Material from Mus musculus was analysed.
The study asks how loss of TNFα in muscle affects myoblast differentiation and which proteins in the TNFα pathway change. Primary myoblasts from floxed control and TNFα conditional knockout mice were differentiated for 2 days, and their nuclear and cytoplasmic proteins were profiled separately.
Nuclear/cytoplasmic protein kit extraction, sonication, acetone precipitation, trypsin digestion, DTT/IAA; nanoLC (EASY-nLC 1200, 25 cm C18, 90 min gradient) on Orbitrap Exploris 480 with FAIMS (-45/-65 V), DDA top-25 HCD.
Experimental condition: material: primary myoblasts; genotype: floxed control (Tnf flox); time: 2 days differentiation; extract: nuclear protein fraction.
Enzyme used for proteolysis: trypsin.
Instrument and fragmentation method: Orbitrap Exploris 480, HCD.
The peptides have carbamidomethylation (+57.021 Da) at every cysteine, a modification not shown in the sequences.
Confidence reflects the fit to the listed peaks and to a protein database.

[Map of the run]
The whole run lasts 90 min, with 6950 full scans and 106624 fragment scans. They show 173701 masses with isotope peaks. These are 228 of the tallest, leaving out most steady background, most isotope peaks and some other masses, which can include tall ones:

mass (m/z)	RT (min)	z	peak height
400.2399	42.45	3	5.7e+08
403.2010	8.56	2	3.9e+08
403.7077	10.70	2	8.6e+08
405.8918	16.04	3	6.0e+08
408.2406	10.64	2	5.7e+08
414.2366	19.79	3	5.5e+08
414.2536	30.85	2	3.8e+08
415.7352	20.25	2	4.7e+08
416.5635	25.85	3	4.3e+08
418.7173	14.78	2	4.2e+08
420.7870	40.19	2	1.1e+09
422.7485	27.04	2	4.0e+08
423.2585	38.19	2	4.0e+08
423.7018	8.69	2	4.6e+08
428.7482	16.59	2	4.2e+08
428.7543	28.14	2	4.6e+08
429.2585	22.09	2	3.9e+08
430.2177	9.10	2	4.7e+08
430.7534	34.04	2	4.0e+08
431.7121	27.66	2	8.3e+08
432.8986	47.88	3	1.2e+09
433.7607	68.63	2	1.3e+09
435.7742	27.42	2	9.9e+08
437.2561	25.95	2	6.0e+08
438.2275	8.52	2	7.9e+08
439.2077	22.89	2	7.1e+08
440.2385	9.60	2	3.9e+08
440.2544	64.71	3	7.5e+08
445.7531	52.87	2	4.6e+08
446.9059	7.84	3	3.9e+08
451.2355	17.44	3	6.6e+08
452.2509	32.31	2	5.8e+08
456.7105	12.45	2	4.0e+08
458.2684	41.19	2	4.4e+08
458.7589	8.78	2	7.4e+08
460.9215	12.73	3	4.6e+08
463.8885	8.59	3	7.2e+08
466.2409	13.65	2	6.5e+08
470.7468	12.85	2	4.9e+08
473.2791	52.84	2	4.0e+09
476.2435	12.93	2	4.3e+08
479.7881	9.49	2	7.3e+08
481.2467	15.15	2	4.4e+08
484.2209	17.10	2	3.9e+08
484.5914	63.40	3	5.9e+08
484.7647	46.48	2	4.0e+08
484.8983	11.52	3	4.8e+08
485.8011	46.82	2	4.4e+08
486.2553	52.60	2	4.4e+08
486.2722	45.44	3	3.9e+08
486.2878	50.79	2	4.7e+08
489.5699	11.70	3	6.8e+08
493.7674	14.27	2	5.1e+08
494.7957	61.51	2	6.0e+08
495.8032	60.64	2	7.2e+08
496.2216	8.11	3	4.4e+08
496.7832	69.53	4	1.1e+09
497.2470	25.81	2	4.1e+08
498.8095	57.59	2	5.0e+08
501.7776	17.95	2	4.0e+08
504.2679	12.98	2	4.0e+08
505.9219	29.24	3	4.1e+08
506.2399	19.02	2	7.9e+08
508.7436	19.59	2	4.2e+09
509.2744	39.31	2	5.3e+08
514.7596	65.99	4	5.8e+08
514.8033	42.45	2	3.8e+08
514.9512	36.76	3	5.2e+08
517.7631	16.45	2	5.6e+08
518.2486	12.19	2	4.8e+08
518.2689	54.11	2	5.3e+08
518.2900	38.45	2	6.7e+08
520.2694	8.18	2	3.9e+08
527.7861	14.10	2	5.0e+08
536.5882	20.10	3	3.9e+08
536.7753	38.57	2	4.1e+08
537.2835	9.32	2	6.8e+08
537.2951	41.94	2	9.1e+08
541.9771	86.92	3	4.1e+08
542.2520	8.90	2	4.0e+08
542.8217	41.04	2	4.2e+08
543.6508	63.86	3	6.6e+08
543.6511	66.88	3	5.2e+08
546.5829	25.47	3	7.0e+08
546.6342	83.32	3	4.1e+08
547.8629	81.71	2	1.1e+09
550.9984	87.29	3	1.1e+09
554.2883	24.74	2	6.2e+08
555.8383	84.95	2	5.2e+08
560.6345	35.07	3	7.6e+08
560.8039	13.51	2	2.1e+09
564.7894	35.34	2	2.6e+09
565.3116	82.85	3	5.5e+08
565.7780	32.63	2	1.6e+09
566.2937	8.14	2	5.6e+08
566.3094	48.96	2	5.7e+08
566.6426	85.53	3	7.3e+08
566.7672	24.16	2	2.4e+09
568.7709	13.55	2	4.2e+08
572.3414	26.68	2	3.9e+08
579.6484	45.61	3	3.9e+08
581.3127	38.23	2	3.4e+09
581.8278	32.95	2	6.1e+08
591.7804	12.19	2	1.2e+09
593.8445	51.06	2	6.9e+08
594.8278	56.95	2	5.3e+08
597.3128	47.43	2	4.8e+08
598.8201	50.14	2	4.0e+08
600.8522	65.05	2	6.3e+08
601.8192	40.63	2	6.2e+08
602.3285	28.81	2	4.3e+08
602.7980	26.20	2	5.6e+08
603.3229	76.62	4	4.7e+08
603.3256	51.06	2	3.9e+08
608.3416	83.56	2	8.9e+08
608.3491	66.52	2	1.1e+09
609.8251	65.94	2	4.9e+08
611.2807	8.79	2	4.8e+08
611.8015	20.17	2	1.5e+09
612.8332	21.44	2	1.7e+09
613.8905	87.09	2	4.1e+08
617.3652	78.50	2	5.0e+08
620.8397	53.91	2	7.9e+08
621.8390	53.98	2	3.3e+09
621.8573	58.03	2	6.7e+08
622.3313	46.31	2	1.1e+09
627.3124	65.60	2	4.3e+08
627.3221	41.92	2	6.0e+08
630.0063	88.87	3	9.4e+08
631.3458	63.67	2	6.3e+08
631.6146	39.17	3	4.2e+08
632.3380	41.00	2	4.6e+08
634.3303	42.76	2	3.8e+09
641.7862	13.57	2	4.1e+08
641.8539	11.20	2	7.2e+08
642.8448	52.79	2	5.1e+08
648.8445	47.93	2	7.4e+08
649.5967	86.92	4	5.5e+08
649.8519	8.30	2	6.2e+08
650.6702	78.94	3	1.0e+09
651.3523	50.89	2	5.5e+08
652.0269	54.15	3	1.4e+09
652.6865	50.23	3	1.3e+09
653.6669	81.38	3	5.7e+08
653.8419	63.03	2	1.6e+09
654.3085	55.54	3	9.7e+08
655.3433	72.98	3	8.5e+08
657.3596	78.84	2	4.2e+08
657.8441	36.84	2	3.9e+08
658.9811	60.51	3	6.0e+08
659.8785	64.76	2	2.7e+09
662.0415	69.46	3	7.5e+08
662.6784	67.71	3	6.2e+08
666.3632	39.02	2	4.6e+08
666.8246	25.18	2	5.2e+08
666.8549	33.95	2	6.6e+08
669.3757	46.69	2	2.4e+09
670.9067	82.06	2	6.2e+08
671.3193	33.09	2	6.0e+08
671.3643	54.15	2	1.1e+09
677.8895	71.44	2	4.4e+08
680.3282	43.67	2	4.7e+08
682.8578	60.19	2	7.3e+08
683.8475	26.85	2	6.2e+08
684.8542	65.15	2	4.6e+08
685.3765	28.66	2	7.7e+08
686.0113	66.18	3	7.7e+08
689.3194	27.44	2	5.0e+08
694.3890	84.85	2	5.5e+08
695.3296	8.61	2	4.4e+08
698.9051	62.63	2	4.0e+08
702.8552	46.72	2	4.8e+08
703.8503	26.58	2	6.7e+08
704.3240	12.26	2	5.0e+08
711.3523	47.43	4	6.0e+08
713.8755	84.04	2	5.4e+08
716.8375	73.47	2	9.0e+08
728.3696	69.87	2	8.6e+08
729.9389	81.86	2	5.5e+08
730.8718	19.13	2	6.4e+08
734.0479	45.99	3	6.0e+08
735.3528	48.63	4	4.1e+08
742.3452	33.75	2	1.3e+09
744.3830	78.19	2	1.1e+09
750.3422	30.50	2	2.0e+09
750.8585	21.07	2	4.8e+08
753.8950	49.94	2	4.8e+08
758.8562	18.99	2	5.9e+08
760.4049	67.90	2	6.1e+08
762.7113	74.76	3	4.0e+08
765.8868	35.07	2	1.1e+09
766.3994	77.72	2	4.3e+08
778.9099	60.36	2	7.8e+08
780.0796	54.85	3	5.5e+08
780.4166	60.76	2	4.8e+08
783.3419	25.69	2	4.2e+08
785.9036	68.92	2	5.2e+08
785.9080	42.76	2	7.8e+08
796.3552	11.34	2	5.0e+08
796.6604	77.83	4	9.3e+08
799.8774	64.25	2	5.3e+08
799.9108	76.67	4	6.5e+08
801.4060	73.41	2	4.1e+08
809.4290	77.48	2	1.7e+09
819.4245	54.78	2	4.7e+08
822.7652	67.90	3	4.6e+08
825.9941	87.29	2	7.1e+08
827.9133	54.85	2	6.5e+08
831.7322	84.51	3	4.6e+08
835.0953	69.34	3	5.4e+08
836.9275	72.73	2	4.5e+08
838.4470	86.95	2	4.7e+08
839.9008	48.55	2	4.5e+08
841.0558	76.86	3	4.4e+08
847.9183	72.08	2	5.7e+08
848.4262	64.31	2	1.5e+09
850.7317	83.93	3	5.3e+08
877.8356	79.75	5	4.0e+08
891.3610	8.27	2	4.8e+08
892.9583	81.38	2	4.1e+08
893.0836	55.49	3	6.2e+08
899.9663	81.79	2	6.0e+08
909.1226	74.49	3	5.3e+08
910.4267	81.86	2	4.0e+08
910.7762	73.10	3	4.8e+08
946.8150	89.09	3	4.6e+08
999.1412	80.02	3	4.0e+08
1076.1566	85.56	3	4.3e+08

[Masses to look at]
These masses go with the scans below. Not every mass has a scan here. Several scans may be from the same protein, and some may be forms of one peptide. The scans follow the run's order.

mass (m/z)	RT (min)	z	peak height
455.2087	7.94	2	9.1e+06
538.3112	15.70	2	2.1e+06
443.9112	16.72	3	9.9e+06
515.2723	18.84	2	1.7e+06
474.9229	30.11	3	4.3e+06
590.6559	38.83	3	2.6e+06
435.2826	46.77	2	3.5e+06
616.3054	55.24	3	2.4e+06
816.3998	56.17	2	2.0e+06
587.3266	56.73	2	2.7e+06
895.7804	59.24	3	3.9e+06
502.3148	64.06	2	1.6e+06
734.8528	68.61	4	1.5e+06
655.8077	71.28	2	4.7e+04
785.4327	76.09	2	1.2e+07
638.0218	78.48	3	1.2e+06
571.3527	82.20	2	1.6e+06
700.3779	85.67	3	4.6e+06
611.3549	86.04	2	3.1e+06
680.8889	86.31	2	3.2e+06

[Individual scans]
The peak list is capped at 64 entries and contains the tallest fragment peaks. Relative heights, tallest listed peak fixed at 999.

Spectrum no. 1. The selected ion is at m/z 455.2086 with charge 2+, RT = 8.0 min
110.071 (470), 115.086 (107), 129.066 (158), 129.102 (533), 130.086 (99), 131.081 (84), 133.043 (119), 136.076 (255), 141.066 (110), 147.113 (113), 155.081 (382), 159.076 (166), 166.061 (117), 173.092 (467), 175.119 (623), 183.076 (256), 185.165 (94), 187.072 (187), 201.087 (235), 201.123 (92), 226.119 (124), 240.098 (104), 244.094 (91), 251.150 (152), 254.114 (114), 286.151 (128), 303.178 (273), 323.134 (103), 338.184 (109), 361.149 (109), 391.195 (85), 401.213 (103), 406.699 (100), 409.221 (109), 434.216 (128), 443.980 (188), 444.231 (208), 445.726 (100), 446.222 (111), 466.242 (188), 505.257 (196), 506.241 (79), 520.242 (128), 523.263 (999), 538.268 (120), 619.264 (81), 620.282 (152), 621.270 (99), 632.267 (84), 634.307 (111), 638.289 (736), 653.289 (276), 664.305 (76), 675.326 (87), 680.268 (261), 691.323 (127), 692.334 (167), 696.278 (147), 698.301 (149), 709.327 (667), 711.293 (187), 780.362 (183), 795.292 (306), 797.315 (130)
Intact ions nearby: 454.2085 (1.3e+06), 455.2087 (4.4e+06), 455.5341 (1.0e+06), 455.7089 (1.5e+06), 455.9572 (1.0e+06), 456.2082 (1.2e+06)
First choice: EAADGYQR (confidence 0.99)
Assigned peaks: 136.076 (Y immonium), 159.076 (internal AD-CO), 173.092 (a2), 175.119 (y1), 183.076 (b2-H2O), 187.072 (internal AD), 201.087 (b2), 244.094 (internal ADG), 254.114 (b3-H2O), 286.151 (y2-NH3), 303.178 (y2), 466.242 (y3), 506.241 (y4-NH3), 523.263 (y4), 620.282 (y5-H2O), 638.289 (y5), 691.323 (y6-H2O), 709.327 (y6), 780.362 (y7)

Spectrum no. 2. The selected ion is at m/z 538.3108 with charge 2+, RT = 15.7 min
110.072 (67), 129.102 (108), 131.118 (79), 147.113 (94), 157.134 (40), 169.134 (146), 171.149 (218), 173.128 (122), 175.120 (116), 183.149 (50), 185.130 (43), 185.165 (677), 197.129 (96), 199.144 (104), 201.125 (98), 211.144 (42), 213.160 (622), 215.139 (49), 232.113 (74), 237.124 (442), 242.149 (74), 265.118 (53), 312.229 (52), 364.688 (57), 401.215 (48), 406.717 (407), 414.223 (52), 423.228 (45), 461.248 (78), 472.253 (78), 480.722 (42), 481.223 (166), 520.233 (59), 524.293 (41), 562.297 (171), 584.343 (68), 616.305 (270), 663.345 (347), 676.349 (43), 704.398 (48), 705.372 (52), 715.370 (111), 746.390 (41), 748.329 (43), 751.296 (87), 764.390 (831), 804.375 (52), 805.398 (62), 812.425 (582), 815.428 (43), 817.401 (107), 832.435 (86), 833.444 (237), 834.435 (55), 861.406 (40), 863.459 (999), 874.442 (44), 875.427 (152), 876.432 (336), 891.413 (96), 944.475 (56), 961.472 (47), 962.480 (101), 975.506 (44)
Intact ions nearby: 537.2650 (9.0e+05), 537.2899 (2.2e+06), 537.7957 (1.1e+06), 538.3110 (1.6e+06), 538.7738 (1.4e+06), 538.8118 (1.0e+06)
First choice: LVVTTTSQAR (confidence 0.99)
Assigned peaks: 171.149 (internal VV-CO), 173.128 (internal VT-CO), 175.120 (y1), 185.165 (a2), 199.144 (internal VV), 201.125 (internal VT), 213.160 (b2), 312.229 (b3), 423.228 (y8-H2O^2), 461.248 (y4), 562.297 (y5), 663.345 (y6), 764.390 (y7), 863.459 (y8)
Probable co-eluting peptide: TYPVNTPER [z=2] - 265.118 (b2), 401.215 (y3), 616.305 (y5), 715.370 (y6), 812.425 (y7)

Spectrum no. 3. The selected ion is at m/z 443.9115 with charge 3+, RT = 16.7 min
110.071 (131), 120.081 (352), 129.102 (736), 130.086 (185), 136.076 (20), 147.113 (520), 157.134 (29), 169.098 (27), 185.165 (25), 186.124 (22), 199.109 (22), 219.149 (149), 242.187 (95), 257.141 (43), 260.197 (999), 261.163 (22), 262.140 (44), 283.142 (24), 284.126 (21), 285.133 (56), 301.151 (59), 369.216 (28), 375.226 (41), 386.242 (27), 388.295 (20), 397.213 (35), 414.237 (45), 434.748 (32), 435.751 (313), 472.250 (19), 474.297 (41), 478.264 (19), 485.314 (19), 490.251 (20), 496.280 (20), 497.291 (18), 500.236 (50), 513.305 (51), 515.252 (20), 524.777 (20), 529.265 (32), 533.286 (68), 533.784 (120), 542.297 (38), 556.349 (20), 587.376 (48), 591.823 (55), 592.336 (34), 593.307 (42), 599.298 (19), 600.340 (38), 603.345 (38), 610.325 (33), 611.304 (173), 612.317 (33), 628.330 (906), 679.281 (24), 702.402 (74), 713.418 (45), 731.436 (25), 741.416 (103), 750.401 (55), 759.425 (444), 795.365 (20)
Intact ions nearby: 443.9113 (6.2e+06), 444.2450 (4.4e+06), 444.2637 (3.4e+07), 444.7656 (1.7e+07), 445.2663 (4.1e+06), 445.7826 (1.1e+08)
First choice: FVQSHLDDLKK (confidence 0.98)
Assigned peaks: 110.071 (H immonium), 120.081 (F immonium), 129.102 (y1-H2O), 130.086 (y1-NH3), 147.113 (y1), 219.149 (a2), 388.295 (y3), 434.748 (y7^2), 478.264 (y8^2), 485.314 (y4-H2O), 533.286 (y9-H2O^2), 533.784 (y9-NH3^2), 542.297 (y9^2), 591.823 (y10^2), 599.298 (b5), 600.340 (y5-H2O), 713.418 (y6-H2O), 731.436 (y6)
Probable co-eluting peptide: KGDIVDIK [z=2] - 186.124 (b2), 260.197 (y2), 301.151 (b3), 375.226 (y3), 414.237 (b4), 474.297 (y4), 513.305 (b5), 587.376 (y5), 628.330 (b6), 702.402 (y6), 741.416 (b7), 759.425 (y7)

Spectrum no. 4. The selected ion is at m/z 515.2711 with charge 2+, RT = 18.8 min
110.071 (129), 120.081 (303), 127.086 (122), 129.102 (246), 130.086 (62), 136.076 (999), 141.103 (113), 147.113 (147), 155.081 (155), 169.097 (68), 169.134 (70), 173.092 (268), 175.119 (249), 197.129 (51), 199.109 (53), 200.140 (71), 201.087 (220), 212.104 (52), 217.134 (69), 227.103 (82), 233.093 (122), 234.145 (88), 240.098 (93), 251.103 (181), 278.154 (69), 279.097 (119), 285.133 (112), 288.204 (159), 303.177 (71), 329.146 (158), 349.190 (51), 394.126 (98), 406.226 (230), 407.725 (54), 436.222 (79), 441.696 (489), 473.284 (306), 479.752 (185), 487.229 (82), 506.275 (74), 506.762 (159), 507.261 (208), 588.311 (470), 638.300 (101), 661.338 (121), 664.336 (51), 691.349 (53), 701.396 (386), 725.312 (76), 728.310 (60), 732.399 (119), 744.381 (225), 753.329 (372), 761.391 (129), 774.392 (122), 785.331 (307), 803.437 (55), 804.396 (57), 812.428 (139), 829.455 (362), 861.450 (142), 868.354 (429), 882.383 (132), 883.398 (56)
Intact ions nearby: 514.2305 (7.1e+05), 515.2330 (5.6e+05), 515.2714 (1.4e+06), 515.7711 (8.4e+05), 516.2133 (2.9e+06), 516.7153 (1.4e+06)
First choice: AEQLDGLQR (confidence 0.99)
Assigned peaks: 173.092 (a2), 175.119 (y1), 201.087 (b2), 303.177 (y2), 329.146 (b3), 406.226 (y7-H2O^2), 473.284 (y4), 479.752 (y8^2), 506.762 (precursor-NH3^2), 588.311 (y5), 701.396 (y6), 812.428 (y7-NH3), 829.455 (y7)
Probable co-eluting peptide: YDDMASAMK [z=2] - 147.113 (y1), 278.154 (y2), 279.097 (b2), 349.190 (y3), 394.126 (b3), 436.222 (y4), 507.261 (y5), 638.300 (y6), 753.329 (y7), 868.354 (y8)

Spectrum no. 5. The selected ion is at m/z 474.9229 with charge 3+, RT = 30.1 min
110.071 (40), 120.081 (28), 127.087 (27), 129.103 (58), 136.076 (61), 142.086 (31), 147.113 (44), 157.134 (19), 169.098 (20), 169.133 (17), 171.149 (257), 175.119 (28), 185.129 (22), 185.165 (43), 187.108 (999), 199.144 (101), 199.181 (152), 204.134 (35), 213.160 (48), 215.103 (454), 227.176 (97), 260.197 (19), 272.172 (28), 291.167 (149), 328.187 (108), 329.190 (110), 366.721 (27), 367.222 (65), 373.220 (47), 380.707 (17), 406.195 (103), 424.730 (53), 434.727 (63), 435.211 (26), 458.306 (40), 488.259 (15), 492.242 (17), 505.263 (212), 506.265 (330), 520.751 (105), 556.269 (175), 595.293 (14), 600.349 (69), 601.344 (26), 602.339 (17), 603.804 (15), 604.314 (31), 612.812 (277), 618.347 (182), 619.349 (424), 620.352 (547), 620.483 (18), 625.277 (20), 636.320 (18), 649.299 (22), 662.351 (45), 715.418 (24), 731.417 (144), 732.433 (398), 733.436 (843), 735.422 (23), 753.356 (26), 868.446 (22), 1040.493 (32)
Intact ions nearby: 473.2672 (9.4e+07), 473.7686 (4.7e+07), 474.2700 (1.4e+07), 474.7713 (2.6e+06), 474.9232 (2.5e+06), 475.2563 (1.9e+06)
First choice: VVLAGDHMQVTPR (confidence 0.99)
Assigned peaks: 110.071 (H immonium), 171.149 (a2), 175.119 (y1), 199.144 (b2), 272.172 (y2), 373.220 (y3), 434.727 (y7^2), 492.242 (y8^2), 520.751 (y9^2), 556.269 (y10^2), 600.349 (y5), 603.804 (y11-H2O^2), 612.812 (y11^2), 662.351 (y12^2), 868.446 (y7), 1040.493 (y9)

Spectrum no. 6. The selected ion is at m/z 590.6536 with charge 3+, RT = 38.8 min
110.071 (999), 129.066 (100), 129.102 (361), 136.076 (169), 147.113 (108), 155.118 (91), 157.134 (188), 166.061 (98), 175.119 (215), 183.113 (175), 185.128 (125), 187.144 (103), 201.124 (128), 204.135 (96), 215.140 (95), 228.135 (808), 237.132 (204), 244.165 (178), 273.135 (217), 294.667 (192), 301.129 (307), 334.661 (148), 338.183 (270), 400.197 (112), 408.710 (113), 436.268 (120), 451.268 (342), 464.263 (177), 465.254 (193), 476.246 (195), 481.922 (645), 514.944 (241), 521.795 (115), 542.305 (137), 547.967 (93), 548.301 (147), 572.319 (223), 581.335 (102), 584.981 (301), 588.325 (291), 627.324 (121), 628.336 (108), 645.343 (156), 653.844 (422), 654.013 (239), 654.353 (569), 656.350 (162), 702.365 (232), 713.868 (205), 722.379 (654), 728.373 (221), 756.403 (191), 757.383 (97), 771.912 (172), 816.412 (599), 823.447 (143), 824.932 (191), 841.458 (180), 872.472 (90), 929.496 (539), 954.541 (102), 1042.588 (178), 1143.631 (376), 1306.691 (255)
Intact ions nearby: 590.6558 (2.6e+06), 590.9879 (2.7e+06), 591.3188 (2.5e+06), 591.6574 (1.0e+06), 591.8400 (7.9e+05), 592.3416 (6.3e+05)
First choice: GAVVHYTILNNHIYR (confidence 0.99)
Assigned peaks: 110.071 (H immonium), 129.066 (b2), 136.076 (Y immonium), 175.119 (y1), 187.144 (internal TI-CO), 215.140 (internal TI), 228.135 (b3), 273.135 (internal HY-CO), 294.667 (y4^2), 301.129 (internal HY), 338.183 (y2), 400.197 (y6-NH3^2), 408.710 (y6^2), 436.268 (a5), 451.268 (y3), 464.263 (b5), 465.254 (y7^2), 514.944 (y12^3), 521.795 (y8^2), 547.967 (y13^3), 548.301 (y13^3 isotope), 572.319 (y9^2), 584.981 (precursor-NH3^3), 588.325 (y4), 627.324 (b6), 653.844 (y10^2), 702.365 (y5), 713.868 (y11-NH3^2), 722.379 (y11^2), 728.373 (b7), 771.912 (y12^2), 816.412 (y6), 823.447 (b8-H2O), 841.458 (b8), 929.496 (y7), 954.541 (b9), 1042.588 (y8), 1143.631 (y9), 1306.691 (y10)

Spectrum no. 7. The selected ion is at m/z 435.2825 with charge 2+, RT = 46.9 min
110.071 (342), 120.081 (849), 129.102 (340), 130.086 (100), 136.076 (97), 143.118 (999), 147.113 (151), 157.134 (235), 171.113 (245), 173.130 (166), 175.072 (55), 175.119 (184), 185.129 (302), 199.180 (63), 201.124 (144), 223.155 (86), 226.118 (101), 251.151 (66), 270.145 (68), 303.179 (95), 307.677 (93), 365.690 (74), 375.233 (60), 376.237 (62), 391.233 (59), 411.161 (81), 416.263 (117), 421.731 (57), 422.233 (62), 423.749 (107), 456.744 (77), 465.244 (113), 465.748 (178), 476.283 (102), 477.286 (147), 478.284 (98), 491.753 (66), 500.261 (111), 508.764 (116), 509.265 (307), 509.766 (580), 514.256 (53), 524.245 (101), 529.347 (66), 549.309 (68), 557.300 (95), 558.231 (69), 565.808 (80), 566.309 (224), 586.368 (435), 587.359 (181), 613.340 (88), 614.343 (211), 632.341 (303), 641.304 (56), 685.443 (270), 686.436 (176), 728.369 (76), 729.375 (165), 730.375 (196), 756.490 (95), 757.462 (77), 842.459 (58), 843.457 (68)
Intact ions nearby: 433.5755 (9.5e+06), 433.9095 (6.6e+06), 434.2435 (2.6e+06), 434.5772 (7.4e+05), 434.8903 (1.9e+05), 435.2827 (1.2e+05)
First choice: LAVGLIAGR (confidence 0.99)
Assigned peaks: 157.134 (a2), 175.119 (y1), 185.129 (b2), 303.179 (y3), 416.263 (y4), 529.347 (y5), 586.368 (y6), 685.443 (y7)

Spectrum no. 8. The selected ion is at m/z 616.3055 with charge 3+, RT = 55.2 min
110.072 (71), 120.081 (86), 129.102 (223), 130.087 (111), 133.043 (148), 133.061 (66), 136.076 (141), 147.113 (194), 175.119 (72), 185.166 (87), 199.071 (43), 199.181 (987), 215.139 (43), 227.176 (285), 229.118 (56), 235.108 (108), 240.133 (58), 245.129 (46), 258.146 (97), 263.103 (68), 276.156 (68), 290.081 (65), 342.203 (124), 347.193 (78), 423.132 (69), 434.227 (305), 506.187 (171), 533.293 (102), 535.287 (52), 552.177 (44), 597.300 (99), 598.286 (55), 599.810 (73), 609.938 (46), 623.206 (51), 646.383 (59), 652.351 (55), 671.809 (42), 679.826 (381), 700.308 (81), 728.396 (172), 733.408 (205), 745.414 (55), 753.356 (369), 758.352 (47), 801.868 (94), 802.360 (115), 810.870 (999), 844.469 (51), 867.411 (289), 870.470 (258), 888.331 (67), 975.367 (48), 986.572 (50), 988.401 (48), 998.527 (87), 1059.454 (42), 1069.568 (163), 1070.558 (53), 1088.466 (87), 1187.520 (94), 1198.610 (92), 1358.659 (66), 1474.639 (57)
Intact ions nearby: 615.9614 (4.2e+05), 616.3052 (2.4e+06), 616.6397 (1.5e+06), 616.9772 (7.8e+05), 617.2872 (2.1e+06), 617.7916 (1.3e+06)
First choice: LLDFCEAQHSLVSAEK (confidence 0.99)
Assigned peaks: 110.072 (H immonium), 120.081 (F immonium), 129.102 (y1-H2O), 130.087 (y1-NH3), 133.043 (C(cam) immonium), 147.113 (y1), 199.181 (a2), 227.176 (b2), 229.118 (internal LD), 235.108 (internal DF-CO), 258.146 (y2-H2O), 263.103 (internal DF), 276.156 (y2), 290.081 (internal CE), 342.203 (b3), 347.193 (y3), 423.132 (internal DFC), 434.227 (y4), 533.293 (y5), 535.287 (y10^2), 552.177 (internal DFCE), 599.810 (y11^2), 646.383 (y6), 679.826 (y12^2), 733.408 (y7), 753.356 (y13^2), 801.868 (y14-H2O^2), 802.360 (y14-NH3^2), 810.870 (y14^2), 867.411 (y15^2), 870.470 (y8), 998.527 (y9), 1069.568 (y10), 1198.610 (y11), 1358.659 (y12)

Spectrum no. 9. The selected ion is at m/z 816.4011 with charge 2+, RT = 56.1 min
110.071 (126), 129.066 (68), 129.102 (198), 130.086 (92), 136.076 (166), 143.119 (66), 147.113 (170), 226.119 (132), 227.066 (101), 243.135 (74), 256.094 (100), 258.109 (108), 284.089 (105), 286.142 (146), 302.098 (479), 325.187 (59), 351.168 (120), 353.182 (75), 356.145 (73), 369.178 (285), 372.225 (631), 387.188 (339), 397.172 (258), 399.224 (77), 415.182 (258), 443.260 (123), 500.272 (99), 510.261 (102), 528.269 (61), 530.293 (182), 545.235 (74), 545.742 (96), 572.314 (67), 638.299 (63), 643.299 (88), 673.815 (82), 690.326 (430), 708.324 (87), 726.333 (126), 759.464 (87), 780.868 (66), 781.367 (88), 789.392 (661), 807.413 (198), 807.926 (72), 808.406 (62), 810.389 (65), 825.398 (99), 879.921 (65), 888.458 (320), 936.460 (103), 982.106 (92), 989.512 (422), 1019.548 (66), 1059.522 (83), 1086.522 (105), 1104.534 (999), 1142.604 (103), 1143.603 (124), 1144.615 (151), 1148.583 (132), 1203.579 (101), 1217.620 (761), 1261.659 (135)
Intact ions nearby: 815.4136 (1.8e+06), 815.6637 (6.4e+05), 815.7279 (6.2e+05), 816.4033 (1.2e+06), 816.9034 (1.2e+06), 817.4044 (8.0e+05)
First choice: EDGLLDTVVCSAPQK (confidence 0.99)
Assigned peaks: 129.102 (y1-H2O), 130.086 (y1-NH3), 147.113 (y1), 226.119 (internal PQ), 227.066 (b2-H2O), 284.089 (b3-H2O), 286.142 (internal DGL), 302.098 (b3), 372.225 (y3), 387.188 (a4), 397.172 (b4-H2O), 399.224 (internal DGLL), 415.182 (b4), 443.260 (y4), 500.272 (a5), 510.261 (b5-H2O), 528.269 (b5), 530.293 (y5), 643.299 (b6), 690.326 (y6), 726.333 (b7-H2O), 789.392 (y7), 825.398 (b8-H2O), 888.458 (y8), 989.512 (y9), 1086.522 (y10-H2O), 1104.534 (y10), 1217.620 (y11)

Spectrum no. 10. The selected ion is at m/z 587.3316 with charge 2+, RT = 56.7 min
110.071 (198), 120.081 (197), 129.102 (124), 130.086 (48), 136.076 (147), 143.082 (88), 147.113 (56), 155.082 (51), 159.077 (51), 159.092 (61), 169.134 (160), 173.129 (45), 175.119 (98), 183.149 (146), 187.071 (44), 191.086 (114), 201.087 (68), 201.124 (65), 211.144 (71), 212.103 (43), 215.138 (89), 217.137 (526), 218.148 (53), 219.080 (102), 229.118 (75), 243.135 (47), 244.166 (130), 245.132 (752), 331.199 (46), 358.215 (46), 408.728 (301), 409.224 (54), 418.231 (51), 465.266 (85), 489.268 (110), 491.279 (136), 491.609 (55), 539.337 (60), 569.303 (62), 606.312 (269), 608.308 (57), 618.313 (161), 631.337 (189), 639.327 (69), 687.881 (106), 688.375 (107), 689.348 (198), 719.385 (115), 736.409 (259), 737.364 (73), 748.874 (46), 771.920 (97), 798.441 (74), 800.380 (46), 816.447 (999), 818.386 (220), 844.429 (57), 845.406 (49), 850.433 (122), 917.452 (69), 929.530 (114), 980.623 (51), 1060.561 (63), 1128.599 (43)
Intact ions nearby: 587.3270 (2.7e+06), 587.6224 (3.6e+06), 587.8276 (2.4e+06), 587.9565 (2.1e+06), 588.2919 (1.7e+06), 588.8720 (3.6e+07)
First choice: IMIPIN(deam)GSVTK (confidence 0.99)
Assigned peaks: 129.102 (y1-H2O), 130.086 (y1-NH3), 147.113 (y1), 173.129 (internal VT-CO), 183.149 (internal IP-CO), 201.124 (internal VT), 211.144 (internal IP), 217.137 (a2), 229.118 (internal IN(deam)), 245.132 (b2), 358.215 (b3), 408.728 (y8^2), 465.266 (y9^2), 491.279 (y5), 606.312 (y6), 719.385 (y7), 798.441 (y8-H2O), 816.447 (y8), 929.530 (y9), 1060.561 (y10)

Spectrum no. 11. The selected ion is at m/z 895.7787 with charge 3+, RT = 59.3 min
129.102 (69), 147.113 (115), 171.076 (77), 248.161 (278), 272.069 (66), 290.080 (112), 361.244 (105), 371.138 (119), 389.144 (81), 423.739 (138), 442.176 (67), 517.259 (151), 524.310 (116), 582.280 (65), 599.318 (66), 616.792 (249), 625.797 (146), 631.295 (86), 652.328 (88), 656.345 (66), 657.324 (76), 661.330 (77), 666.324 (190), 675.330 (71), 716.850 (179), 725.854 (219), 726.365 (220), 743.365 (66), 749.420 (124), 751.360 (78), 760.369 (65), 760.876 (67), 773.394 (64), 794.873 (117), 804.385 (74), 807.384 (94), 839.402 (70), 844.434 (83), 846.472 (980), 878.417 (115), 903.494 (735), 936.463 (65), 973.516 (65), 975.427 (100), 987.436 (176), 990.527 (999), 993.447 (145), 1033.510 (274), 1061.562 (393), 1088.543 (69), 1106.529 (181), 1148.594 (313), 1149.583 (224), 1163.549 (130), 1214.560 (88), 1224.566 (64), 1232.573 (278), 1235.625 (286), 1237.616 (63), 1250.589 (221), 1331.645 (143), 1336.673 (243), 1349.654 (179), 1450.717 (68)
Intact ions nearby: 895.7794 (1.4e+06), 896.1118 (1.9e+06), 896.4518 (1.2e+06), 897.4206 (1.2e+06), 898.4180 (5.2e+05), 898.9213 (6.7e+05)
First choice: ECVAPHIADIGSVTSSASGPPQYITK (confidence 0.99)
Assigned peaks: 129.102 (y1-H2O), 147.113 (y1), 248.161 (y2), 272.069 (b2-H2O), 290.080 (b2), 361.244 (y3), 371.138 (b3-H2O), 423.739 (y7^2), 442.176 (b4-H2O), 524.310 (y4), 582.280 (b11^2), 599.318 (internal PPQYI), 616.792 (b12-H2O^2), 625.797 (b12^2), 666.324 (b13-H2O^2), 675.330 (b13^2), 716.850 (b14-H2O^2), 725.854 (b14^2), 749.420 (y6), 760.369 (b15-H2O^2), 760.876 (b15-H2O^2 isotope), 807.384 (b7), 839.402 (b17-H2O^2), 846.472 (y7), 878.417 (b8), 903.494 (y8), 975.427 (b9-H2O), 990.527 (y9), 993.447 (b9), 1061.562 (y10), 1106.529 (b10), 1148.594 (y11), 1163.549 (b11), 1232.573 (b12-H2O), 1235.625 (y12), 1250.589 (b12), 1331.645 (b13-H2O), 1336.673 (y13), 1349.654 (b13)

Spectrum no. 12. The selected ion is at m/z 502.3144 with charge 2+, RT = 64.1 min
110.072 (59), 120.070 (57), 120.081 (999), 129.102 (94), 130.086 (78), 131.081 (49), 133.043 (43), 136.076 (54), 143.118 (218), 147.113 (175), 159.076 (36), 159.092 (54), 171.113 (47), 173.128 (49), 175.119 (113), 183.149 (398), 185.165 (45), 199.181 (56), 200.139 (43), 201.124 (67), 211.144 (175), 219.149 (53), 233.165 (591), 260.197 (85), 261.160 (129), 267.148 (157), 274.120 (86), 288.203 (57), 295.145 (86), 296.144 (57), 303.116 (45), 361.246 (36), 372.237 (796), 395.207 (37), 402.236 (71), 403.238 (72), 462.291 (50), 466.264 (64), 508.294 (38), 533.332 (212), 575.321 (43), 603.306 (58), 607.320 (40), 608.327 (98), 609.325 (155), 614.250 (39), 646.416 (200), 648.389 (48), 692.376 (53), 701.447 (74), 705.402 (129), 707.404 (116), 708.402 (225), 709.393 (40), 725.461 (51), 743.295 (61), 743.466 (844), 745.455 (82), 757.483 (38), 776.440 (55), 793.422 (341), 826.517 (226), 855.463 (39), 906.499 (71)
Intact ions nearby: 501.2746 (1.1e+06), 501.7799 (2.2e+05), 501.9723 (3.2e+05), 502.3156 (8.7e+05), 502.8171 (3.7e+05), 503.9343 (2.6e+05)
First choice: FLPLATTLK (confidence 0.99)
Assigned peaks: 120.081 (F immonium), 129.102 (y1-H2O), 130.086 (y1-NH3), 147.113 (y1), 183.149 (internal LP-CO), 211.144 (internal LP), 233.165 (a2), 260.197 (y2), 261.160 (b2), 361.246 (y3), 372.237 (y7^2), 462.291 (y4), 533.332 (y5), 646.416 (y6), 725.461 (y7-H2O), 743.466 (y7)

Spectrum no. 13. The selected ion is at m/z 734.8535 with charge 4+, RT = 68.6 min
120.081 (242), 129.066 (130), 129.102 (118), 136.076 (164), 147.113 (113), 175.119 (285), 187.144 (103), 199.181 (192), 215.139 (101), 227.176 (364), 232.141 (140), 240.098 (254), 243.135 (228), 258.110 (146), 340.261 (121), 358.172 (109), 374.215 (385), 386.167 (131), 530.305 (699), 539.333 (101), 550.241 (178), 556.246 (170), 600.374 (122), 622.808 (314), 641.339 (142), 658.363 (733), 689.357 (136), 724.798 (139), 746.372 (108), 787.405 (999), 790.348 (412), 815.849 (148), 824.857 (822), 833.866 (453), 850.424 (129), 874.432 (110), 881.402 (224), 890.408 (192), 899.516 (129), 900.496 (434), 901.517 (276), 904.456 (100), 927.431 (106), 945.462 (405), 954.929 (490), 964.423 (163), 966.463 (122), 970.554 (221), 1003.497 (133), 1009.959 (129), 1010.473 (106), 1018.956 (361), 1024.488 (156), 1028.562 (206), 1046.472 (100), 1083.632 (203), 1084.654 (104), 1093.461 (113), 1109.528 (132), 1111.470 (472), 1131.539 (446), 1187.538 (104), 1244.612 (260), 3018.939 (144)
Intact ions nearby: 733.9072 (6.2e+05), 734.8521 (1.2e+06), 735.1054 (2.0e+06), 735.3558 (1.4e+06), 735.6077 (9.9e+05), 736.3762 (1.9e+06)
First choice: ECIEHHSAFPEELSLEQIEQGVAQR (confidence 0.90)
Assigned peaks: 120.081 (F immonium), 175.119 (y1), 215.139 (internal IE-CO), 240.098 (internal EQ-H2O), 243.135 (internal IE), 258.110 (internal EQ), 374.215 (y3), 530.305 (y5), 556.246 (b9^2), 641.339 (y6-NH3), 658.363 (y6), 724.798 (b12-H2O^2), 787.405 (y7), 790.348 (b13^2), 824.857 (b14-H2O^2), 833.866 (b14^2), 881.402 (b15-H2O^2), 890.408 (b15^2), 900.496 (y8), 904.456 (y16-H2O^2), 954.929 (b16^2), 1009.959 (b17-H2O^2), 1018.956 (b17^2), 1028.562 (y9), 1093.461 (b9-H2O), 1111.470 (b9)

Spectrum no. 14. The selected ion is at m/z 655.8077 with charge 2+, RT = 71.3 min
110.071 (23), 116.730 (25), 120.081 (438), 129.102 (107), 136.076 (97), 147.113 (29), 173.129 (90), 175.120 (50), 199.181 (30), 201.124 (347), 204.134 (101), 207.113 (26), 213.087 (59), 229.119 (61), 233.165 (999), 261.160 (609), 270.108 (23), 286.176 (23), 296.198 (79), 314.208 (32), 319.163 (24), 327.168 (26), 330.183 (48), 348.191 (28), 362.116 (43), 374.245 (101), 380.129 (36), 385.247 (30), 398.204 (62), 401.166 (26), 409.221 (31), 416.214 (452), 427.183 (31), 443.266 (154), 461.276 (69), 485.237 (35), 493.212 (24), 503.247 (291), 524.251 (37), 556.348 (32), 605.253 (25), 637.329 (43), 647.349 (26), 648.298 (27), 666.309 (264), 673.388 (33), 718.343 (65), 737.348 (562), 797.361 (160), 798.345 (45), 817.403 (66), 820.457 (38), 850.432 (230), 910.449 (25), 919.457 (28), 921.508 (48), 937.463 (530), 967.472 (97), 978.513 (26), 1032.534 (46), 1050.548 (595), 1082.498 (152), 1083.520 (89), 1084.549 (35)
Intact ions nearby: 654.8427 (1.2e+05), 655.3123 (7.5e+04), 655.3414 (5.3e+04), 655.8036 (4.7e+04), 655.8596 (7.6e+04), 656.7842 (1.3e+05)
First choice: DIDGLCLDFSR (confidence 0.99)
Assigned peaks: 120.081 (F immonium), 175.120 (y1), 201.124 (a2), 229.119 (b2), 401.166 (b4), 409.221 (y3), 524.251 (y4), 637.329 (y5), 797.361 (y6), 910.449 (y7), 967.472 (y8), 1082.498 (y9)
Probable co-eluting peptide: FILSIAYSPDGK [z=2] - 147.113 (y1), 204.134 (y2), 261.160 (b2), 319.163 (y3), 374.245 (b3), 416.214 (y4), 461.276 (b4), 503.247 (y5), 666.309 (y6), 737.348 (y7), 850.432 (y8), 937.463 (y9), 1050.548 (y10)

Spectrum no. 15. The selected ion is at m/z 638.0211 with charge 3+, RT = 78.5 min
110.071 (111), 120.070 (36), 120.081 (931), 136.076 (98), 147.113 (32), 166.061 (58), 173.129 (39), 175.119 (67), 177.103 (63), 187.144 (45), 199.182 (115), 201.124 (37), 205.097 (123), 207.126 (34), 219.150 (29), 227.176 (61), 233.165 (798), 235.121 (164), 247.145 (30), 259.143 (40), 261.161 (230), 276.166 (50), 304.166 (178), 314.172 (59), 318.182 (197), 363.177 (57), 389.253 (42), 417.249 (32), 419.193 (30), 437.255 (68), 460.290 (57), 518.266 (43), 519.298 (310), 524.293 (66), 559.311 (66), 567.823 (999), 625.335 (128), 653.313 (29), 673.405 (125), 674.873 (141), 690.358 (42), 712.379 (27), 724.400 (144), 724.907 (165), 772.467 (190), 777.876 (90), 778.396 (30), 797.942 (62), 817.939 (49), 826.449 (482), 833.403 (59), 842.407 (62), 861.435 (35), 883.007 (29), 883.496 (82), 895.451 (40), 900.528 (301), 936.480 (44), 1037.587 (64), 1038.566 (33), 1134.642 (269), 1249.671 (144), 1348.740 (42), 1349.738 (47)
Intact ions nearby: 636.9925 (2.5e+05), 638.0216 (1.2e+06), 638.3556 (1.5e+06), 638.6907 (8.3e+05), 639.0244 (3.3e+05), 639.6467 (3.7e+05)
First choice: FLGFVVDPHQVNVAITR (confidence 0.99)
Assigned peaks: 110.071 (H immonium), 120.081 (F immonium), 175.119 (y1), 177.103 (internal GF-CO), 205.097 (internal GF), 207.126 (internal PH-CO), 219.150 (internal FV-CO), 233.165 (a2), 235.121 (internal PH), 247.145 (internal FV), 259.143 (y2-NH3), 261.161 (b2), 276.166 (y2), 304.166 (internal GFV), 314.172 (internal VVD), 318.182 (b3), 363.177 (internal PHQ), 389.253 (y3), 417.249 (internal LGFV), 460.290 (y4), 519.298 (y9^2), 559.311 (y10-NH3^2), 567.823 (y10^2), 625.335 (y11^2), 673.405 (y6), 674.873 (y12^2), 724.400 (y13^2), 724.907 (y13^2 isotope), 772.467 (y7), 797.942 (y14^2), 817.939 (y15-NH3^2), 826.449 (y15^2), 883.496 (y8-NH3), 900.528 (y8), 1037.587 (y9), 1134.642 (y10), 1249.671 (y11), 1348.740 (y12), 1349.738 (y12 isotope)

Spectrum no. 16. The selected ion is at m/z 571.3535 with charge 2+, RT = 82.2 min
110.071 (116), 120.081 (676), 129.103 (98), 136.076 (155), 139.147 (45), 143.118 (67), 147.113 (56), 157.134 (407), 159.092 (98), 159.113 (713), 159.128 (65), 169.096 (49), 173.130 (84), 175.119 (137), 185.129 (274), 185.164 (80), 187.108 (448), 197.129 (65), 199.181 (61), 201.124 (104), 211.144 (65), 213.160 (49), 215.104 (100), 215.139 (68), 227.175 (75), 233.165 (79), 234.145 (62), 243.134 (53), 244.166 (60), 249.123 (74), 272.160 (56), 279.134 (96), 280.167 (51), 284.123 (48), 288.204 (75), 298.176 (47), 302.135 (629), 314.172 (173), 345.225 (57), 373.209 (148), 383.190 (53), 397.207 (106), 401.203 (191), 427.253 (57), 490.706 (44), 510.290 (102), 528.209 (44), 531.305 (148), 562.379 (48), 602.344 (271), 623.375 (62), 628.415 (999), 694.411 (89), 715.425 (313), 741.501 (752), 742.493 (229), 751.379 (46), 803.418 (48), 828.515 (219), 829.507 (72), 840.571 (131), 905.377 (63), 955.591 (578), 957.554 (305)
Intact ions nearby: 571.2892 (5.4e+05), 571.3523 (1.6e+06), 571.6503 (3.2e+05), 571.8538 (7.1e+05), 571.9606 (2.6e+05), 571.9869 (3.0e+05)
First choice: SVDVLGGLLLR (confidence 0.99)
Assigned peaks: 159.113 (a2), 169.096 (b2-H2O), 175.119 (y1), 185.164 (internal VL-CO), 187.108 (b2), 199.181 (internal LL-CO), 213.160 (internal VL), 215.104 (internal VD), 227.175 (internal LL), 284.123 (b3-H2O), 288.204 (y2), 302.135 (b3), 314.172 (internal VDV), 373.209 (a4), 383.190 (b4-H2O), 401.203 (b4), 427.253 (internal VDVL), 628.415 (y6), 741.501 (y7), 840.571 (y8), 955.591 (y9)

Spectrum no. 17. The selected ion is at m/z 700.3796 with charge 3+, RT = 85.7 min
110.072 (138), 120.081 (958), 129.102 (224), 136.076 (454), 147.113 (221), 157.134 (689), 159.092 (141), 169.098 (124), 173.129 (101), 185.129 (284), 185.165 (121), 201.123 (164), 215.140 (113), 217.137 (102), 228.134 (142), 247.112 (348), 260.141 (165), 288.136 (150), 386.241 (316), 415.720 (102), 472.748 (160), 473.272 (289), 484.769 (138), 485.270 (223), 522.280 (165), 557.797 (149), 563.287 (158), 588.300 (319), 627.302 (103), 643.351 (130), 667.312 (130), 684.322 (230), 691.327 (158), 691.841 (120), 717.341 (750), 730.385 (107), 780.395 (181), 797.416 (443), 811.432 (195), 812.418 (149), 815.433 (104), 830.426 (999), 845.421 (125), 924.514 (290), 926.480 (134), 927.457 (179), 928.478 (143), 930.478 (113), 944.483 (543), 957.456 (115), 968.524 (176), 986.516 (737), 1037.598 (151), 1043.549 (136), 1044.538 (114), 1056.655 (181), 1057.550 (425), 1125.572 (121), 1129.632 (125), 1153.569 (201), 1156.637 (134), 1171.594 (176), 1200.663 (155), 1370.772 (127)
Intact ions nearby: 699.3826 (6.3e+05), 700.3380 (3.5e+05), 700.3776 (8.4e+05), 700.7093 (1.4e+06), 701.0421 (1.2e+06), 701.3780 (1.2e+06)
First choice: AITWEQGLYILDLEHGLK (confidence 0.90)
Assigned peaks: 110.072 (H immonium), 129.102 (y1-H2O), 136.076 (Y immonium), 147.113 (y1), 157.134 (a2), 159.092 (W immonium), 185.129 (b2), 811.432 (y7), 924.514 (y8), 1037.598 (y9), 1200.663 (y10), 1370.772 (y12)
Probable co-eluting peptide: LAGGNDVGIFVAGVLEDSPAAK [z=3] - 386.241 (y4), 473.272 (y5), 588.300 (y6), 717.341 (y7), 797.416 (b9), 830.426 (y8), 944.483 (b10), 986.516 (y10), 1043.549 (b11), 1057.550 (y11)

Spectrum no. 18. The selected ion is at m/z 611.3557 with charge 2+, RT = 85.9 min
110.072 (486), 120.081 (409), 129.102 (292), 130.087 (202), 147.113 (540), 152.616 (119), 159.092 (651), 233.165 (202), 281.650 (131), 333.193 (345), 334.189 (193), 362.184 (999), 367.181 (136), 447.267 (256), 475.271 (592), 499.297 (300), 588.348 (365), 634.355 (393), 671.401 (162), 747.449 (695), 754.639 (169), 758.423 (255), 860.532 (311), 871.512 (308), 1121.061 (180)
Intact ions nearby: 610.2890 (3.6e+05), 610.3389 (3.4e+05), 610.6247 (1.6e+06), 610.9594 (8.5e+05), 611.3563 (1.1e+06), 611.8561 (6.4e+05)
First choice: (pyro)-QLHLLTSLWK (confidence 0.99)
Assigned peaks: 110.072 (H immonium), 129.102 (y1-H2O), 130.087 (y1-NH3), 147.113 (y1), 159.092 (W immonium), 333.193 (y2), 334.189 (a3), 362.184 (b3), 475.271 (b4), 499.297 (y8^2), 588.348 (b5), 634.355 (y5), 747.449 (y6), 758.423 (b7-H2O), 860.532 (y7), 871.512 (b8-H2O)

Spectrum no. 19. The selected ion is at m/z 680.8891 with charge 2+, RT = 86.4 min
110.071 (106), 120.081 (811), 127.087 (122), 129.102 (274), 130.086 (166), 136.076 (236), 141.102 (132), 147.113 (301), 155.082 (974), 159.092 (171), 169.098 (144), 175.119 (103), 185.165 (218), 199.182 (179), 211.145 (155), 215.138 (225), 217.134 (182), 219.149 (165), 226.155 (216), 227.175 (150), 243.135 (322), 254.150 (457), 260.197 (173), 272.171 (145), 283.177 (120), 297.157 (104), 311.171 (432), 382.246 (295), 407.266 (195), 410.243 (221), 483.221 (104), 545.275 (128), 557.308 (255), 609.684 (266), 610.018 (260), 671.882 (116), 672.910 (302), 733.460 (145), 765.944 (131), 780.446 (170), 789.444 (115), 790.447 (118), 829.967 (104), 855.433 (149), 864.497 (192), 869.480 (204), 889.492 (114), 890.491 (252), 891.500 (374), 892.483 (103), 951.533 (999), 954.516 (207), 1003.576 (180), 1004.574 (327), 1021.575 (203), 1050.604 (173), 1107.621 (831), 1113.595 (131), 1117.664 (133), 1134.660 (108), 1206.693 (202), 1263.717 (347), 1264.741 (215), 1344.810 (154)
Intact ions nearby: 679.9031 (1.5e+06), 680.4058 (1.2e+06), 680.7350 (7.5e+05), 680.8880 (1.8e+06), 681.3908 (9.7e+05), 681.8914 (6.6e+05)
First choice: PGVGVSMLNVFLK (confidence 0.99)
Assigned peaks: 120.081 (F immonium), 127.087 (a2), 129.102 (y1-H2O), 130.086 (y1-NH3), 147.113 (y1), 155.082 (b2), 226.155 (a3), 254.150 (b3), 260.197 (y2), 283.177 (a4), 311.171 (b4), 382.246 (a5), 407.266 (y3), 410.243 (b5), 671.882 (precursor-H2O^2), 733.460 (y6), 855.433 (b9), 864.497 (y7), 951.533 (y8), 954.516 (b10), 1050.604 (y9), 1107.621 (y10), 1206.693 (y11), 1263.717 (y12)

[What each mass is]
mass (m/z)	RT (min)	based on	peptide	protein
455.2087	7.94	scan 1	EAADGYQR	Stip1
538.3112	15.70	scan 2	LVVTTTSQAR	Helz2
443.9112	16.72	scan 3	FVQSHLDDLKK	Rrp12
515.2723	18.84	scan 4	AEQLDGLQR	Helz2
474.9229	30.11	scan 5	VVLAGDHMQVTPR	Helz2
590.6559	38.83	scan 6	GAVVHYTILNNHIYR	Poglut3
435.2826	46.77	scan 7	LAVGLIAGR	Helz2
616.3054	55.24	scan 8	LLDFCEAQHSLVSAEK	Helz2
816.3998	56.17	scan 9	EDGLLDTVVCSAPQK	Helz2
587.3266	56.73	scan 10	IMIPIN(deam)GSVTK	Helz2
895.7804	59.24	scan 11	ECVAPHIADIGSVTSSASGPPQYITK	Rrp12
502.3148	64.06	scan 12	FLPLATTLK	Rrp12
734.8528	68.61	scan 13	ECIEHHSAFPEELSLEQIEQGVAQR	Helz2
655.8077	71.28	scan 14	DIDGLCLDFSR	Helz2
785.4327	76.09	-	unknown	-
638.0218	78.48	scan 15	FLGFVVDPHQVNVAITR	Helz2
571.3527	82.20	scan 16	SVDVLGGLLLR	Helz2
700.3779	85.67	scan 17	AITWEQGLYILDLEHGLK	Helz2
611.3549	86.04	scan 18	(pyro)-QLHLLTSLWK	Helz2
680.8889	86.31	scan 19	PGVGVSMLNVFLK	Cox6a1

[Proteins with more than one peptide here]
- Scans 2, 4, 5, 7, 8, 9, 10, 13, 14, 15, 16, 17 and 18: 13 peptides of 3'-5' exoribonuclease HELZ2 (Helz2, E9QAM5). These scans cover residues 252-260, 767-775, 889-898, 936-948, 1180-1204, 1322-1336, 1448-1458, 1523-1540, 1826-1835, 1933-1943, 2521-2531, 2882-2898 and 2921-2936 of its 2947 residues.
- Scans 3, 11 and 12: 3 peptides of RRP12-like protein (Rrp12, Q6P5B0). These scans cover residues 446-471, 590-598 and 810-820 of its 1295 residues.